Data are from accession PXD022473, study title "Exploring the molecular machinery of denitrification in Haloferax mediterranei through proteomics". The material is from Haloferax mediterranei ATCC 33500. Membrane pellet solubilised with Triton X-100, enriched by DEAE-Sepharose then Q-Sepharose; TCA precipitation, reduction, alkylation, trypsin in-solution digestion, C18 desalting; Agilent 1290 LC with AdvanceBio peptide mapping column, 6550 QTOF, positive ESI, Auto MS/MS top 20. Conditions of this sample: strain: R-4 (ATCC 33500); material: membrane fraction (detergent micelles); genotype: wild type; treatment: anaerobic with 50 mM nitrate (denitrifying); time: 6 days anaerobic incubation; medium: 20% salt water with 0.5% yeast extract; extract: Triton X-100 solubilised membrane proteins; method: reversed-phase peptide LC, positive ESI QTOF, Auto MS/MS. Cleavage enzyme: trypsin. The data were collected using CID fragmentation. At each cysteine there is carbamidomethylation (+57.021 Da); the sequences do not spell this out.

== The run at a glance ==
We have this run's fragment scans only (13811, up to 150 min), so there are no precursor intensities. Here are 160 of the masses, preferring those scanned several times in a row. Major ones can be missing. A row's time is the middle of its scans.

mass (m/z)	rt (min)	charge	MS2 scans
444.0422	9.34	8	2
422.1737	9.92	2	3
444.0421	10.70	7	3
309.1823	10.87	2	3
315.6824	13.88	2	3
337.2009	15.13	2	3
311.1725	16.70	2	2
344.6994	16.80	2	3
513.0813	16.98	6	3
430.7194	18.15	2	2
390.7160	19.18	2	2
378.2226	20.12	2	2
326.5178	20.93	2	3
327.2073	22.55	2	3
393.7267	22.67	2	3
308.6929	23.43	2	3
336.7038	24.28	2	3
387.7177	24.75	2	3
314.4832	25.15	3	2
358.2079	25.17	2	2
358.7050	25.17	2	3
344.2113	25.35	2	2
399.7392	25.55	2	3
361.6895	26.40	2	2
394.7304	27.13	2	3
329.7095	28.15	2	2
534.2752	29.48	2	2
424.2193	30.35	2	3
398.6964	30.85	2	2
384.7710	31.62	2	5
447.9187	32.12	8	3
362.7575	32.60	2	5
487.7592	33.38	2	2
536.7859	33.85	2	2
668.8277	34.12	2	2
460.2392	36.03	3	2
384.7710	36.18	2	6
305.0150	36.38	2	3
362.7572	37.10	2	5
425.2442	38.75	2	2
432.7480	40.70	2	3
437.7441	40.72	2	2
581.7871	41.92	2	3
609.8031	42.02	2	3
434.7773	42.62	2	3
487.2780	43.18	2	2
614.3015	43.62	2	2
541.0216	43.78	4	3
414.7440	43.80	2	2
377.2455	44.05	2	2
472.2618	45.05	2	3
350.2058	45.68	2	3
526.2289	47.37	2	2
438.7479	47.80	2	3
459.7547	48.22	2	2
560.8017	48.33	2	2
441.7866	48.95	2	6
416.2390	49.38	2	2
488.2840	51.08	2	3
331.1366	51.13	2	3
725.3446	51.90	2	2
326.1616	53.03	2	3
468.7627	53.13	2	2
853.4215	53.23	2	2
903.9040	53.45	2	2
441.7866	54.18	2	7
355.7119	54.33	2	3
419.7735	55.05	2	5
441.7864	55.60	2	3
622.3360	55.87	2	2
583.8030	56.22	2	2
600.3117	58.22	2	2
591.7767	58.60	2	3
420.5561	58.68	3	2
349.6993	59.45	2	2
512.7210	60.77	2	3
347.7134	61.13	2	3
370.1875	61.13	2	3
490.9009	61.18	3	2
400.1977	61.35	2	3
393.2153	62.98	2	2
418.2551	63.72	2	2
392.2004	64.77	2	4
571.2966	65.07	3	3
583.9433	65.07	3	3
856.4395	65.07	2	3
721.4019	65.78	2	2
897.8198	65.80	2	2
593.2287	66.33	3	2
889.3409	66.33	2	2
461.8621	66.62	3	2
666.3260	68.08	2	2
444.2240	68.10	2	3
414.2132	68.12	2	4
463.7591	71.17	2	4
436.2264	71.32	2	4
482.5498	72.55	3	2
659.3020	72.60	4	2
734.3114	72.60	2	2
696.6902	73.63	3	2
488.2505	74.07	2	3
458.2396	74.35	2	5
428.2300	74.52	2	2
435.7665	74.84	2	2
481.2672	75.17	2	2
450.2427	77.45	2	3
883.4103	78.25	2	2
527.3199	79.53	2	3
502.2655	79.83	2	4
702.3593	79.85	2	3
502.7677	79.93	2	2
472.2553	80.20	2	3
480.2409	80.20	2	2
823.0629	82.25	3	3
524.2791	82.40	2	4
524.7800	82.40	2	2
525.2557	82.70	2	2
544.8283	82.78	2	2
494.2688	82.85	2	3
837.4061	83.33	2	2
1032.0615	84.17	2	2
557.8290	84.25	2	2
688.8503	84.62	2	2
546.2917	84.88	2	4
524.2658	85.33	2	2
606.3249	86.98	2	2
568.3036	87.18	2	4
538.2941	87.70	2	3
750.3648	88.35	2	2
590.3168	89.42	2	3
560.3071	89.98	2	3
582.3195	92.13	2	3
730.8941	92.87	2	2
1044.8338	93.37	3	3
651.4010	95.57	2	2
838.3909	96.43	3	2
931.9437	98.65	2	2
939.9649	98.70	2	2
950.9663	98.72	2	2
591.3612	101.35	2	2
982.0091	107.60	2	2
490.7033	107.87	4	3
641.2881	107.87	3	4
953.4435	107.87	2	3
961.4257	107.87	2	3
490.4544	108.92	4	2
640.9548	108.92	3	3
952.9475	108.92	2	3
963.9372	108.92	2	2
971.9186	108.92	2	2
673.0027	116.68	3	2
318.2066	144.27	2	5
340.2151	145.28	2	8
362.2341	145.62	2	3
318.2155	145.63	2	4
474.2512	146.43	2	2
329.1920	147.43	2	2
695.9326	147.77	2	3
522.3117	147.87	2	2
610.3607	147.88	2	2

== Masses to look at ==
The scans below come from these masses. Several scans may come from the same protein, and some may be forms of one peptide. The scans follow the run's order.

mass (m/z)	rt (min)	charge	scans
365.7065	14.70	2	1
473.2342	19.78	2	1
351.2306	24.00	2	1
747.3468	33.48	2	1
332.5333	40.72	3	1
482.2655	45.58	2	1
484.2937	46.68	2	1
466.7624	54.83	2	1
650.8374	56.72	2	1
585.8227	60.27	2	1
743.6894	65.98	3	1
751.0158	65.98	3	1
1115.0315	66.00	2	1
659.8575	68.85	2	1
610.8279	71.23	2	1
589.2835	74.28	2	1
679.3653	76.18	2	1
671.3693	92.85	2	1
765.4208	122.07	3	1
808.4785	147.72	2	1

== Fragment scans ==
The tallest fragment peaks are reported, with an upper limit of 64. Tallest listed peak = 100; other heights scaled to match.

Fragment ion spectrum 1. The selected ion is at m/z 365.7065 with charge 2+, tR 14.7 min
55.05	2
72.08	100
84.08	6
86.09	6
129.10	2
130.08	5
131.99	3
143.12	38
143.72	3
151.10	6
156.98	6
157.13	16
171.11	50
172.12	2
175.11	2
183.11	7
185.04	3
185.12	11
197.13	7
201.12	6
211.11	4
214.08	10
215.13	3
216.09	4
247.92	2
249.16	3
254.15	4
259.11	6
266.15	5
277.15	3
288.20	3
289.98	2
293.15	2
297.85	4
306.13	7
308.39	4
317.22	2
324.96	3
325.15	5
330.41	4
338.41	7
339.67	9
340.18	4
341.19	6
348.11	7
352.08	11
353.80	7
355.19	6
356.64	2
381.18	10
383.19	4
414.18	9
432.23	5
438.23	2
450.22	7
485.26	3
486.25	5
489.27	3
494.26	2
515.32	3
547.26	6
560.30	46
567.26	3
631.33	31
Ion assignments:
72.08: imm. V
171.11: b2
560.30: y6
143.12: a2
631.33: y7
86.09: imm. L/I
489.27: y5
317.22: y3
Match: VAAGDLGK - fairly high
Protein: 3-hydroxyacyl-CoA dehydrogenase (hbd1, I3R4Q6)

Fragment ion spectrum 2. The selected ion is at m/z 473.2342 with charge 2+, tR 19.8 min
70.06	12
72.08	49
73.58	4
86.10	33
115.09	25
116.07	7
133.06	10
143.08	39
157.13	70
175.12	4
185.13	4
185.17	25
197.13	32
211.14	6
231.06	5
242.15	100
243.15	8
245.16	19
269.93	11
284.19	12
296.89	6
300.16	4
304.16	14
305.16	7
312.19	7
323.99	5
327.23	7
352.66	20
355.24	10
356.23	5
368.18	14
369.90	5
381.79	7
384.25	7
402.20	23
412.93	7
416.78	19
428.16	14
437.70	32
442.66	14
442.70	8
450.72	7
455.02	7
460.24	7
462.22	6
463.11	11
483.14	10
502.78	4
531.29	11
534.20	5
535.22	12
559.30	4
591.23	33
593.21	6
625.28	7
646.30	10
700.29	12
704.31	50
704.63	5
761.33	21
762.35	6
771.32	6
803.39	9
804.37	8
Ion assignments:
242.15: b3
704.31: y6
72.08: imm. V
143.08: b2
591.23: y5
86.10: imm. L/I
115.09: a2
402.20: y7++
352.66: y6++
304.16: y2
355.24: b4
803.39: y7
231.06: DD internal
175.12: y1
Match: AAVLGDDER - fairly high
Protein: AP-endonuclease/AP-lyase / DNA-(Apurinic or apyrimidinic site) lyase (HFX_2720, I3R838)

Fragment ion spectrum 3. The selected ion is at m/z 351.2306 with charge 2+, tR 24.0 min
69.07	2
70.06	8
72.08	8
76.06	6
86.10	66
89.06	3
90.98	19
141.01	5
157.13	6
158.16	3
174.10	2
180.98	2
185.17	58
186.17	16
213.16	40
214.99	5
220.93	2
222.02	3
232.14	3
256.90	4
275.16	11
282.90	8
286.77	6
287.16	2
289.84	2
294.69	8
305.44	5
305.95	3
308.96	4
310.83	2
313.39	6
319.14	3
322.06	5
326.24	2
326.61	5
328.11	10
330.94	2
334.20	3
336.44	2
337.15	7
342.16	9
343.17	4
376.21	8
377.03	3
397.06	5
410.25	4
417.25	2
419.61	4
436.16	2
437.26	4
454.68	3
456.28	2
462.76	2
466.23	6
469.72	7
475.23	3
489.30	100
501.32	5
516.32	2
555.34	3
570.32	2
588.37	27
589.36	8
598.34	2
Ion assignments:
489.30: y5
86.10: imm. L/I
185.17: a2
213.16: b2
588.37: y6
376.21: y4
294.69: y6++
72.08: imm. V
326.24: b3
Match: LVIGTAK - very low; alternatively IVITGAK - very low
The fragments do not clearly separate these candidates.

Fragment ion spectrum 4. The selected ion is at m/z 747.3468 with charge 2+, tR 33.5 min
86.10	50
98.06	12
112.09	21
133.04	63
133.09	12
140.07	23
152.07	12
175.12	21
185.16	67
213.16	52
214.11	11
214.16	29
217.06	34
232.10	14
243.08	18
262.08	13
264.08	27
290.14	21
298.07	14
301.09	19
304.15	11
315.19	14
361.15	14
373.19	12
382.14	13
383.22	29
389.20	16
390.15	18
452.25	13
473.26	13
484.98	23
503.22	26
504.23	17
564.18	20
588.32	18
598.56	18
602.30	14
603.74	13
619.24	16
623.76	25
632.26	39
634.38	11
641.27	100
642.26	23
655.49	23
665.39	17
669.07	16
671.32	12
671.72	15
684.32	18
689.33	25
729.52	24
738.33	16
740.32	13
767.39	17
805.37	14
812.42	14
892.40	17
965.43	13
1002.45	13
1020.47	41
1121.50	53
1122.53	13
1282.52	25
Ion assignments:
641.27: y12++
185.16: a2
133.04: imm. C(cam)
1121.50: y11
213.16: b2
86.10: imm. L/I
1020.47: y10
632.26: y12-H2O++
689.33: b7
112.09: imm. R-NH3
175.12: y1
504.23: y4
892.40: y8
738.33: parent-H2O++
602.30: b6
805.37: y7
1002.45: y10-H2O
373.19: b3
671.32: b7-H2O
Match: IVCTGASSVDDVDR - high
Protein: TATA-box-binding protein (tbp3, I3R6J6)

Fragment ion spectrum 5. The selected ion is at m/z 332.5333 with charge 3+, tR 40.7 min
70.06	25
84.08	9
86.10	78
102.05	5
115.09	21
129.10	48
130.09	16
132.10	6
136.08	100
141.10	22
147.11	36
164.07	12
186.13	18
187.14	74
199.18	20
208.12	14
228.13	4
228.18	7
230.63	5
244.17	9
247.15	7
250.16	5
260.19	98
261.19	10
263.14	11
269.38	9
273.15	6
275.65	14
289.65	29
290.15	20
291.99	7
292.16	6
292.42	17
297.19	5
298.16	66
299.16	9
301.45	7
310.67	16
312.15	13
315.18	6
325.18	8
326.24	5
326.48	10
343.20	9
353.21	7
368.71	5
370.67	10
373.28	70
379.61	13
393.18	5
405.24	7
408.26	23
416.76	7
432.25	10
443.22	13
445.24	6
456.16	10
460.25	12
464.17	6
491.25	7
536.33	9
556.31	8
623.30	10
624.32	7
Ion assignments:
136.08: imm. Y
260.19: y2
86.10: imm. L/I
187.14: y3++
373.28: y3
147.11: y1
70.06: imm. P
130.09: y1-NH3
460.25: b4
623.30: b5
432.25: a4
292.16: b2
445.24: PAYL internal
230.63: b4++
368.71: b6++
Match: YKPAYLLK - fairly high
Protein: 3-hydroxyacyl-CoA dehydrogenase (hbd1, I3R4Q6)

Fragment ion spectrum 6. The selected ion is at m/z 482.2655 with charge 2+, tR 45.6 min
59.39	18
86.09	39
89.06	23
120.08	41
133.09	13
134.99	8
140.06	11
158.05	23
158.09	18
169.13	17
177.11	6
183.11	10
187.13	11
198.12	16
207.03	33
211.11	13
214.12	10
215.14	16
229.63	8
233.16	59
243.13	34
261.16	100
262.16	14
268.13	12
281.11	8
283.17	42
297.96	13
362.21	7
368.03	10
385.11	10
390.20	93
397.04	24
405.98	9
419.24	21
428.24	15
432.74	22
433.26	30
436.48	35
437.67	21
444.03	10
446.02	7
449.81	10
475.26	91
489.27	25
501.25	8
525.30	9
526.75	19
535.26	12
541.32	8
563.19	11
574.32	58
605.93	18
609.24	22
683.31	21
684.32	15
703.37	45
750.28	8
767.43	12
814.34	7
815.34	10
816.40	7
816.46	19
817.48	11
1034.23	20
Ion assignments:
261.16: b2
390.20: b3
475.26: y5
233.16: a2
703.37: y7
120.08: imm. F
489.27: b4
816.46: y8
158.09: y1-NH3
214.12: VGG internal
362.21: a3
Match: FLEVGGSVR - very low
Protein: Transcriptional regulator (arcR2, I3RAQ8), if the peptide is right

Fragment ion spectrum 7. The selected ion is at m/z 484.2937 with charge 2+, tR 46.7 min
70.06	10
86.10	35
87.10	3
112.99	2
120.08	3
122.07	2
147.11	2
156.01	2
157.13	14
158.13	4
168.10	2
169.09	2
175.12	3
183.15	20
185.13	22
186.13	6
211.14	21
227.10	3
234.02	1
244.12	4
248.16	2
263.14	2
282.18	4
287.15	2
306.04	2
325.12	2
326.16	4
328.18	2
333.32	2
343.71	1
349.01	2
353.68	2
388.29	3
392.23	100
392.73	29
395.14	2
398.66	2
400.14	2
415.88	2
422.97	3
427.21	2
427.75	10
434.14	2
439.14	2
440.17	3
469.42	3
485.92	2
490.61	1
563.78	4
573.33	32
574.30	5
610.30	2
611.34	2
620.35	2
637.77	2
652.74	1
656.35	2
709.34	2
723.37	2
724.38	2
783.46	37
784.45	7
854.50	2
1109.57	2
Ion assignments:
392.23: y7++
783.46: y7
86.10: imm. L/I
573.33: y5
185.13: b2
211.14: PI internal
183.15: PI-CO internal
157.13: a2
70.06: imm. P
427.75: y8++
282.18: b3
227.10: PE internal
147.11: y1
854.50: y8
248.16: y2
343.71: y6++
Match: IAPIPEVTK - high
Protein: AsnC family transcriptional regulator (lrp, I3R427)

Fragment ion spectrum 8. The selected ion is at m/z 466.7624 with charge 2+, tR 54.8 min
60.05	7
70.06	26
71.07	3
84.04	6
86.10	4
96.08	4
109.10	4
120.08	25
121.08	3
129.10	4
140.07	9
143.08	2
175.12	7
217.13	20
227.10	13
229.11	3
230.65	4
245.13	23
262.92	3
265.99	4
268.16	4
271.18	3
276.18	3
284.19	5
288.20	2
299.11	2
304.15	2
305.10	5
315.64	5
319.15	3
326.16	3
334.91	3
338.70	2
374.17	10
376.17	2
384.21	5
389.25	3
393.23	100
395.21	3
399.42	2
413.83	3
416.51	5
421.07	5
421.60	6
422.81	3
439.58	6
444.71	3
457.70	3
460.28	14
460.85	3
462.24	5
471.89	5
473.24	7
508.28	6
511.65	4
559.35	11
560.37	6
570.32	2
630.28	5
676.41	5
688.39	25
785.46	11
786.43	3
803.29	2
Ion assignments:
393.23: y7++
70.06: imm. P
688.39: y6
120.08: imm. F
245.13: b2
217.13: a2
460.28: y4
785.46: y7
559.35: y5
374.17: b3
175.12: y1
473.24: b4
86.10: imm. L/I
230.65: y4++
389.25: y3
271.18: y2-NH3
71.07: imm. P iso1
288.20: y2
Match: FPEVATLR - high
Protein: AsnC family transcriptional regulator (lrp, I3R427)

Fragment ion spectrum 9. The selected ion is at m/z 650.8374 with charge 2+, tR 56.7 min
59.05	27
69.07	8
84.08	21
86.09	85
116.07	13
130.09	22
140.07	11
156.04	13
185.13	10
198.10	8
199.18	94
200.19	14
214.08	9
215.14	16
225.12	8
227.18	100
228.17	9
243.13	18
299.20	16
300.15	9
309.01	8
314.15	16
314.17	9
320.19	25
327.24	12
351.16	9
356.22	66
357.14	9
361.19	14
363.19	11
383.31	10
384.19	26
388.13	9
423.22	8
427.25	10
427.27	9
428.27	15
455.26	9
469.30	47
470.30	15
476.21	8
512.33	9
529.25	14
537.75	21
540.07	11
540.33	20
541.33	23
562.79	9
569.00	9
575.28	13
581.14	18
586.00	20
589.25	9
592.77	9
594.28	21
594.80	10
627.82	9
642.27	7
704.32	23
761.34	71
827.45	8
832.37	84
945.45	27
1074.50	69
Ion assignments:
227.18: b2
199.18: a2
86.09: imm. L/I
832.37: y8
761.34: y7
1074.50: y10
356.22: b3
469.30: b4
945.45: y9
704.32: y6
537.75: y10++
540.33: b5
243.13: IE internal
215.14: IE-CO internal
361.19: y3
529.25: y10-NH3++
575.28: y5
185.13: LA internal
476.21: y4
225.12: IE-H2O internal
Match: LIELAGEVDADR - high
Protein: Universal stress protein (usp14, I3R1J5)

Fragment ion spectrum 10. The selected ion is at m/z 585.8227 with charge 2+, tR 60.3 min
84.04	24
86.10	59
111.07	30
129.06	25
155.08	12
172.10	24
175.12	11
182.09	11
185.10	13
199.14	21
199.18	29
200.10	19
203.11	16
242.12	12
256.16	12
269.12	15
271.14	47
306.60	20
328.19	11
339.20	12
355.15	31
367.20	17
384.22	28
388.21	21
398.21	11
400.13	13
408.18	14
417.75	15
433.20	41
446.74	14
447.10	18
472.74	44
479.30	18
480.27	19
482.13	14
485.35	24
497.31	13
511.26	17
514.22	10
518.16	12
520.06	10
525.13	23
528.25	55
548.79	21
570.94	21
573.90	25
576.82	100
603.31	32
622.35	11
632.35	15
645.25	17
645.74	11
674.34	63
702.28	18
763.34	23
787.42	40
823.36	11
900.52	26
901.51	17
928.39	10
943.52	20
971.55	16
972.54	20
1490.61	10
Ion assignments:
576.82: parent-H2O++
674.34: y6
86.10: imm. L/I
271.14: b3
433.20: y3
787.42: y7
603.31: y5
384.22: b4
900.52: y8
479.30: b5-H2O
367.20: b4-NH3
971.55: y9
497.31: b5
182.09: b2-H2O
622.35: b7-NH3
Match: QAALLAAVEER - fairly high
Protein: AP-endonuclease/AP-lyase / DNA-(Apurinic or apyrimidinic site) lyase (HFX_2720, I3R838)

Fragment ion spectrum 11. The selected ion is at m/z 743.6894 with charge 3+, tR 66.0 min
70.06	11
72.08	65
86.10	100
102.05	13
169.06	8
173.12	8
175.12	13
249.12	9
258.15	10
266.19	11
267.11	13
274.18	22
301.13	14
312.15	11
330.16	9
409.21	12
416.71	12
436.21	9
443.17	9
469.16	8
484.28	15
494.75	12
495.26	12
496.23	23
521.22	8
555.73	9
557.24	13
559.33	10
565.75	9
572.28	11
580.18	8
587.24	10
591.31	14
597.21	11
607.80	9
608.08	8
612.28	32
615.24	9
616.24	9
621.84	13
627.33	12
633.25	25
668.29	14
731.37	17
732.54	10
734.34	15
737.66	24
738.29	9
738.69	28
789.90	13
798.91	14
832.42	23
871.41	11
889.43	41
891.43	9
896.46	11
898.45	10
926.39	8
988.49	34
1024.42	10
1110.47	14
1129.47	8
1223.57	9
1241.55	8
Ion assignments:
86.10: imm. L/I
72.08: imm. V
889.43: y9
988.49: y10
633.25: b7
832.42: y8
274.18: y2
731.37: y7
798.91: y16++
1110.47: b12-H2O
175.12: y1
789.90: y16-H2O++
416.71: y8++
494.75: y10++
871.41: y9-H2O
70.06: imm. P
559.33: y5
1024.42: b11-NH3
898.45: y18-NH3++
436.21: y9-H2O++
1223.57: b13-H2O
615.24: b7-H2O
1241.55: b13
Match: SGSGQSEPPVDSIVGTGDDGIVR - fairly high
Protein: Oxidase (hcpB, I3R351)

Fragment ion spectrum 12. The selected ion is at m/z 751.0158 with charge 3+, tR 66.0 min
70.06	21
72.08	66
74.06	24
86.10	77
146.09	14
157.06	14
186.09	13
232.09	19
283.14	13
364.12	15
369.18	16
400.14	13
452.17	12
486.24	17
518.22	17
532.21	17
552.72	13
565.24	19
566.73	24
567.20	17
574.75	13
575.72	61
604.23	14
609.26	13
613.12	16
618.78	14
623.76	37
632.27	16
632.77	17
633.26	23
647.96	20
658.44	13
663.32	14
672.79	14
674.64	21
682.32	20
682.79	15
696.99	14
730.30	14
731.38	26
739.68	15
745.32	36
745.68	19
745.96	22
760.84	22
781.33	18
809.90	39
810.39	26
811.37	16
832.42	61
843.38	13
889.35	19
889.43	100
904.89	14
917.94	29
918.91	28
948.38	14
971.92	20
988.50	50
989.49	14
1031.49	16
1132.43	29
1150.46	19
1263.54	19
Ion assignments:
889.43: y9
86.10: imm. L/I
72.08: imm. V
832.42: y8
988.50: y10
809.90: y16++
917.94: y18++
1132.43: b12-H2O
731.38: y7
74.06: imm. T
633.26: b7
70.06: imm. P
1150.46: b12
1263.54: b13
232.09: b3
486.24: y10-NH3++
518.22: PPVD[+21.9819]S internal
730.30: b8
663.32: y13++
400.14: b5-NH3
186.09: GQ internal
Match: SGSGQSEPPVDSIVGTGDDGIVR, carrying a sodium ion in place of a proton (+21.982 Da) at an undetermined site - low
Protein: Oxidase (hcpB, I3R351), if the peptide is right

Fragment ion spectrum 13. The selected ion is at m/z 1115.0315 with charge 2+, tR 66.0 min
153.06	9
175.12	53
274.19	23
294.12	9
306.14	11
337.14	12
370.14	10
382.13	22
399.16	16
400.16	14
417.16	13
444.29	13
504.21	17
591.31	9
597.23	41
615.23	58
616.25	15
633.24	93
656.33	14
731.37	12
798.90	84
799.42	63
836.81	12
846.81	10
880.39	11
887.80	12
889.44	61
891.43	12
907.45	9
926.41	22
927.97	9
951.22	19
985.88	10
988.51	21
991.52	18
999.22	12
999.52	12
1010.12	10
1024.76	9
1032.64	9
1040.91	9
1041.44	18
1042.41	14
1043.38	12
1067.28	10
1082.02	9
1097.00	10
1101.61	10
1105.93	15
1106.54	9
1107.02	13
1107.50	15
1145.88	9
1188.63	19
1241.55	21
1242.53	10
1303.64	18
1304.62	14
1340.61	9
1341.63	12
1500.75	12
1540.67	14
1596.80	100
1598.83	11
The same neutral mass as scan 11, at another charge and at about the same time. Shared peaks include that scan's b7, b13, y1, y7, y9, y10 and y16++.
Ion assignments:
1596.80: y16
633.24: b7
798.90: y16++
889.44: y9
615.23: b7-H2O
175.12: y1
926.41: b10
988.51: y10
1241.55: b13
1188.63: y12
1041.44: b11
1303.64: y13
504.21: b6
399.16: b5-H2O
656.33: y6-H2O
444.29: y4
731.37: y7
1340.61: b14
Match: SGSGQSEPPVDSIVGTGDDGIVR - fairly high
Protein: Oxidase (hcpB, I3R351)

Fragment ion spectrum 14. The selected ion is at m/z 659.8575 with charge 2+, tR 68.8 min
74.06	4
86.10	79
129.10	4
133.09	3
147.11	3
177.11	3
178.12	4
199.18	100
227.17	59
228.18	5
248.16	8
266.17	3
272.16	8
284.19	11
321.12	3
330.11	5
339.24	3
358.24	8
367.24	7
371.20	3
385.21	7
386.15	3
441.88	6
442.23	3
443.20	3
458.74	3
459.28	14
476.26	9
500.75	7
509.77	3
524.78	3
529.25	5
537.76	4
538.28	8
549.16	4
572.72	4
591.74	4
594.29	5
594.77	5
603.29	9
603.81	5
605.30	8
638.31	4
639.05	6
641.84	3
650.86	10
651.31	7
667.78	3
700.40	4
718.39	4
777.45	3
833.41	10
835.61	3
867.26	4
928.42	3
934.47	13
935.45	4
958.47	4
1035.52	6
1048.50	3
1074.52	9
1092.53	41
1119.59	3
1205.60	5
Ion assignments:
199.18: a2
86.10: imm. L/I
227.17: b2
1092.53: y10
934.47: y8
650.86: parent-H2O++
833.41: y7
1074.52: y10-H2O
476.26: y4
605.30: y5
248.16: y2
367.24: b4-H2O
1035.52: y9
1205.60: y11
700.40: y6-H2O
718.39: y6
129.10: y1-H2O
74.06: imm. T
537.76: y10-H2O++
958.47: b9
147.11: y1
458.74: y8-H2O++
Match: ILGTTDLEDLTK - high
Protein: 3-hydroxyacyl-CoA dehydrogenase (hbd1, I3R4Q6)

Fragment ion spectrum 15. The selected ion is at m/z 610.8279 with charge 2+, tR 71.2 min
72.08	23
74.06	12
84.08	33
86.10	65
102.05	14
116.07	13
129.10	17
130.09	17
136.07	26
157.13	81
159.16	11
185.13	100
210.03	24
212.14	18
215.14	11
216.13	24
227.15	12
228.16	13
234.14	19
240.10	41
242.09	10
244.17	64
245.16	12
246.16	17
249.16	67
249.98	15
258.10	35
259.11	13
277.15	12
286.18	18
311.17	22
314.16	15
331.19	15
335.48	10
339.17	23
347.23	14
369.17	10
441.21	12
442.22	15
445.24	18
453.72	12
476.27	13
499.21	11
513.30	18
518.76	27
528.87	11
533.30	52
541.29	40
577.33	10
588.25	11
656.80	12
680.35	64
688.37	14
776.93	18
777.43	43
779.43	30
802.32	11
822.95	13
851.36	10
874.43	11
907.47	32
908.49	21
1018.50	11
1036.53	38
Ion assignments:
185.13: b2
157.13: a2
86.10: imm. L/I
680.35: y6
533.30: y5
541.29: b5
1036.53: y9
84.08: imm. K-NH3
907.47: y8
779.43: y7
518.76: y9++
216.13: y2-H2O
72.08: imm. V
234.14: y2
445.24: y8-H2O++
130.09: y1-NH3
129.10: y1-H2O
442.22: b4
102.05: imm. E
347.23: y3
688.37: b6
476.27: y4
874.43: b8
Match: ALEQVFGELSK - high
Protein: TATA-box-binding protein (tbp3, I3R6J6)

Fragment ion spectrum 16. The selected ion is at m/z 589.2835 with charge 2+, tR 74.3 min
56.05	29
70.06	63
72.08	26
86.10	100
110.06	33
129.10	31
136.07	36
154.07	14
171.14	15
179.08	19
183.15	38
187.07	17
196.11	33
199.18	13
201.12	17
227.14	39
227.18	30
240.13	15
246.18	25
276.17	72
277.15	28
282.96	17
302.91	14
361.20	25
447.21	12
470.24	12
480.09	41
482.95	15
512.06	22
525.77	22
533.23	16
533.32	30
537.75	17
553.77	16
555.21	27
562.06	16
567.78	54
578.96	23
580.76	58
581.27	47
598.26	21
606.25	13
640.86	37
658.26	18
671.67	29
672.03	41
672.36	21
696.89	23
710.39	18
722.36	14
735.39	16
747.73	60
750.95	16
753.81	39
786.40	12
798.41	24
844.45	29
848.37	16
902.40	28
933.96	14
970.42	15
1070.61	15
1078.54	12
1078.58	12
Ion assignments: none made
Match: unknown

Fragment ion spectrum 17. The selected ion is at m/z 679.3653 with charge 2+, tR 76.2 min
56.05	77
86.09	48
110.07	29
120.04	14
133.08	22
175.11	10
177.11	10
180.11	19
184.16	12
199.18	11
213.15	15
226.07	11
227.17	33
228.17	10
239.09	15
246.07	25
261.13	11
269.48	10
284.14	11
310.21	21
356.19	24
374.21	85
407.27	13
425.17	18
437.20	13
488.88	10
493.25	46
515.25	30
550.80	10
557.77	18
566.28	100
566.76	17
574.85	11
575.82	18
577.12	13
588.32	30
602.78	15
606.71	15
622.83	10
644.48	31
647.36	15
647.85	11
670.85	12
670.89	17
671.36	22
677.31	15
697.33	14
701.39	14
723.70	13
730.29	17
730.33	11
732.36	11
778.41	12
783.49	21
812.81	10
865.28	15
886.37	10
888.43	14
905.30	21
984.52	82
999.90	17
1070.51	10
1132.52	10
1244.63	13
Ion assignments:
566.28: y9++
374.21: b3
984.52: y8
86.09: imm. L/I
227.17: b2
588.32: y5
356.19: b3-H2O
310.21: b3-CH4SO
557.77: y9-NH3++
697.33: PWLNEG internal
701.39: y6
407.27: b4-CH4SO
1244.63: y10
670.85: parent-NH3++
199.18: a2
622.83: y10++
1070.51: b9
Match: ILM[+15.9949]PWLNEGIR - high
Protein: 3-hydroxyacyl-CoA dehydrogenase (hbd1, I3R4Q6)

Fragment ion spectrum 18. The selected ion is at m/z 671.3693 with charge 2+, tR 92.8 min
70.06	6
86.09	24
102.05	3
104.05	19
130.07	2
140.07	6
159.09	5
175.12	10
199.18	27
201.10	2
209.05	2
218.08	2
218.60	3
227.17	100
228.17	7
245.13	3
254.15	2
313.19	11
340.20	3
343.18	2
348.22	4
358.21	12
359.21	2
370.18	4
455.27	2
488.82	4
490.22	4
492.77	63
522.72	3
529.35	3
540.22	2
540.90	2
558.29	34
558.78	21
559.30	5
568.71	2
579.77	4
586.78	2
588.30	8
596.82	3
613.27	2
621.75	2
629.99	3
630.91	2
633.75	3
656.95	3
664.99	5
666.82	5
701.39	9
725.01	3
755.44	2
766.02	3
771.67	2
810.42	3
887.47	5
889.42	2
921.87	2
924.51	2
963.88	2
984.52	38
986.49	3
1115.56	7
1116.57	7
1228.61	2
Relative to scan 17, the neutral mass is about 15.99 Da lighter. Shared peaks include scan 17's b2, y5, y6 and y8. Shifted by that mass, divided by the ion's charge: that scan's b3 to 358.21, y9++ to 558.29.
Ion assignments:
227.17: b2
492.77: y8++
984.52: y8
558.29: y9++
199.18: a2
86.09: imm. L/I
104.05: imm. M
358.21: b3
175.12: y1
701.39: y6
588.30: y5
1116.57: y9 iso1
1115.56: y9
70.06: imm. P
887.47: y7
159.09: imm. W
245.13: LM internal
340.20: b3-H2O
102.05: imm. E
455.27: b4
Match: ILMPWLNEGIR - high
Protein: 3-hydroxyacyl-CoA dehydrogenase (hbd1, I3R4Q6)

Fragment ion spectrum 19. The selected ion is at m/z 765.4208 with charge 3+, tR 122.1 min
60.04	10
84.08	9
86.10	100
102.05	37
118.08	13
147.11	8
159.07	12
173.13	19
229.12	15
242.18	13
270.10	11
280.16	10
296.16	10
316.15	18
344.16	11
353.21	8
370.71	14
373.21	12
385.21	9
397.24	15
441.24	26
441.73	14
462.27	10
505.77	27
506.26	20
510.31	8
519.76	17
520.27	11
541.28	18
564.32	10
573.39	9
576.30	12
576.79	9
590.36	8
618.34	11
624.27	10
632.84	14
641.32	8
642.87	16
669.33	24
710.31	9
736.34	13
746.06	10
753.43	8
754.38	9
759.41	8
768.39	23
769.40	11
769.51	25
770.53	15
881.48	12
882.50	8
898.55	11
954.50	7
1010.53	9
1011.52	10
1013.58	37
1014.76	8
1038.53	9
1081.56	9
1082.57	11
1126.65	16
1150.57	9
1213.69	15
Ion assignments:
86.10: imm. L/I
102.05: imm. E
1013.58: y9
505.77: b9++
441.24: b8++
769.51: y7
669.33: b6
768.39: b7
316.15: SLD internal
541.28: b10++
1126.65: y10
642.87: y12++
1213.69: y11
229.12: LD internal
632.84: b12-NH3++
242.18: y2-H2O
159.07: AS internal
881.48: b8
344.16: b3
898.55: y8
1082.57: b10 iso1
60.04: imm. S
84.08: imm. K-NH3
1150.57: b11-H2O
1081.56: b10
573.39: y5
1010.53: b9
754.38: b14-H2O++
759.41: parent-H2O+++
Match: [+43.0058]-SGRPLDVLEASLDEPVTVLLK - medium
Protein: Like-Sm ribonucleoprotein core (lsm1, I3R850), if the peptide is right

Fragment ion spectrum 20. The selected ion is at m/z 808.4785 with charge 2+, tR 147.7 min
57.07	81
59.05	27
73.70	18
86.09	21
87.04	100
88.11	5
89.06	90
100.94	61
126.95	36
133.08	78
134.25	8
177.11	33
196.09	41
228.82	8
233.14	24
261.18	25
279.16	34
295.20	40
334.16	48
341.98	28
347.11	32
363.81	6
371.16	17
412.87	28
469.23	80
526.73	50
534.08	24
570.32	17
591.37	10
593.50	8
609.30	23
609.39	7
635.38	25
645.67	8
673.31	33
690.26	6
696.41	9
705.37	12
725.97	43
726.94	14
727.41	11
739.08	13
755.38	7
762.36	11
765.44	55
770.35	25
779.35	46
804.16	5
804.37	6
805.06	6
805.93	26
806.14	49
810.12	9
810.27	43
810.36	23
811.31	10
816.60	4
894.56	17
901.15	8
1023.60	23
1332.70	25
Ion assignments: none made
Match: not identified

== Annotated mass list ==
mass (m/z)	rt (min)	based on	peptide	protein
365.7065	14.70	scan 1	VAAGDLGK	hbd1
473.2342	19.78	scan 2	AAVLGDDER	AP-endonuclease/AP-lyase / DNA-(Apurinic or apyrimidinic site) lyase (I3R838)
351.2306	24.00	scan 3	LVIGTAK (only a guess)	-
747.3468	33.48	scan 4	IVCTGASSVDDVDR	tbp3
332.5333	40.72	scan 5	YKPAYLLK	hbd1
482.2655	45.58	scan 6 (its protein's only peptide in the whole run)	FLEVGGSVR (only a guess)	arcR2, if the peptide is right (rests on one peptide)
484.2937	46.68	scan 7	IAPIPEVTK	lrp
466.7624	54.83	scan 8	FPEVATLR	lrp
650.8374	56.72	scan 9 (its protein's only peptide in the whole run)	LIELAGEVDADR	usp14 (rests on one peptide)
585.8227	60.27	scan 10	QAALLAAVEER	AP-endonuclease/AP-lyase / DNA-(Apurinic or apyrimidinic site) lyase (I3R838)
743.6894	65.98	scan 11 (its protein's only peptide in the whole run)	SGSGQSEPPVDSIVGTGDDGIVR	hcpB (rests on one peptide)
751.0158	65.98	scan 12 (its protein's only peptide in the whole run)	SGSGQSEPPVDSIVGTGDDGIVR plus a sodium ion in place of a proton (+21.982 Da), site not determined (only a guess)	hcpB, if the peptide is right (rests on one peptide)
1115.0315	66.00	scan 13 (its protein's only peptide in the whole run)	SGSGQSEPPVDSIVGTGDDGIVR	hcpB (rests on one peptide)
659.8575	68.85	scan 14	ILGTTDLEDLTK	hbd1
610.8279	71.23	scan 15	ALEQVFGELSK	tbp3
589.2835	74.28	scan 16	unlabelled	-
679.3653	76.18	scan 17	ILM[+15.9949]PWLNEGIR	hbd1
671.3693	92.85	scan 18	ILMPWLNEGIR	hbd1
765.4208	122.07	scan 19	[+43.0058]-SGRPLDVLEASLDEPVTVLLK (uncertain)	lsm1, if the peptide is right
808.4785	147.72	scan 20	unlabelled	-

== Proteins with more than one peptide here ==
- Scans 1, 5, 14, 17 and 18: 4 peptides of 3-hydroxyacyl-CoA dehydrogenase (hbd1, I3R4Q6). These scans cover residues 75-86, 196-206, 259-266 and 269-276 of its 286 residues.
- Scans 2 and 10: 2 peptides of AP-endonuclease/AP-lyase / DNA-(Apurinic or apyrimidinic site) lyase (HFX_2720, I3R838). These scans cover residues 46-65 of its 322 residues.
- Scans 4 and 15: 2 peptides of TATA-box-binding protein (tbp3, I3R6J6). These scans cover residues 66-90 of its 188 residues.
- Scans 7 and 8: 2 peptides of AsnC family transcriptional regulator (lrp, I3R427). These scans cover residues 88-95 and 123-131 of its 161 residues.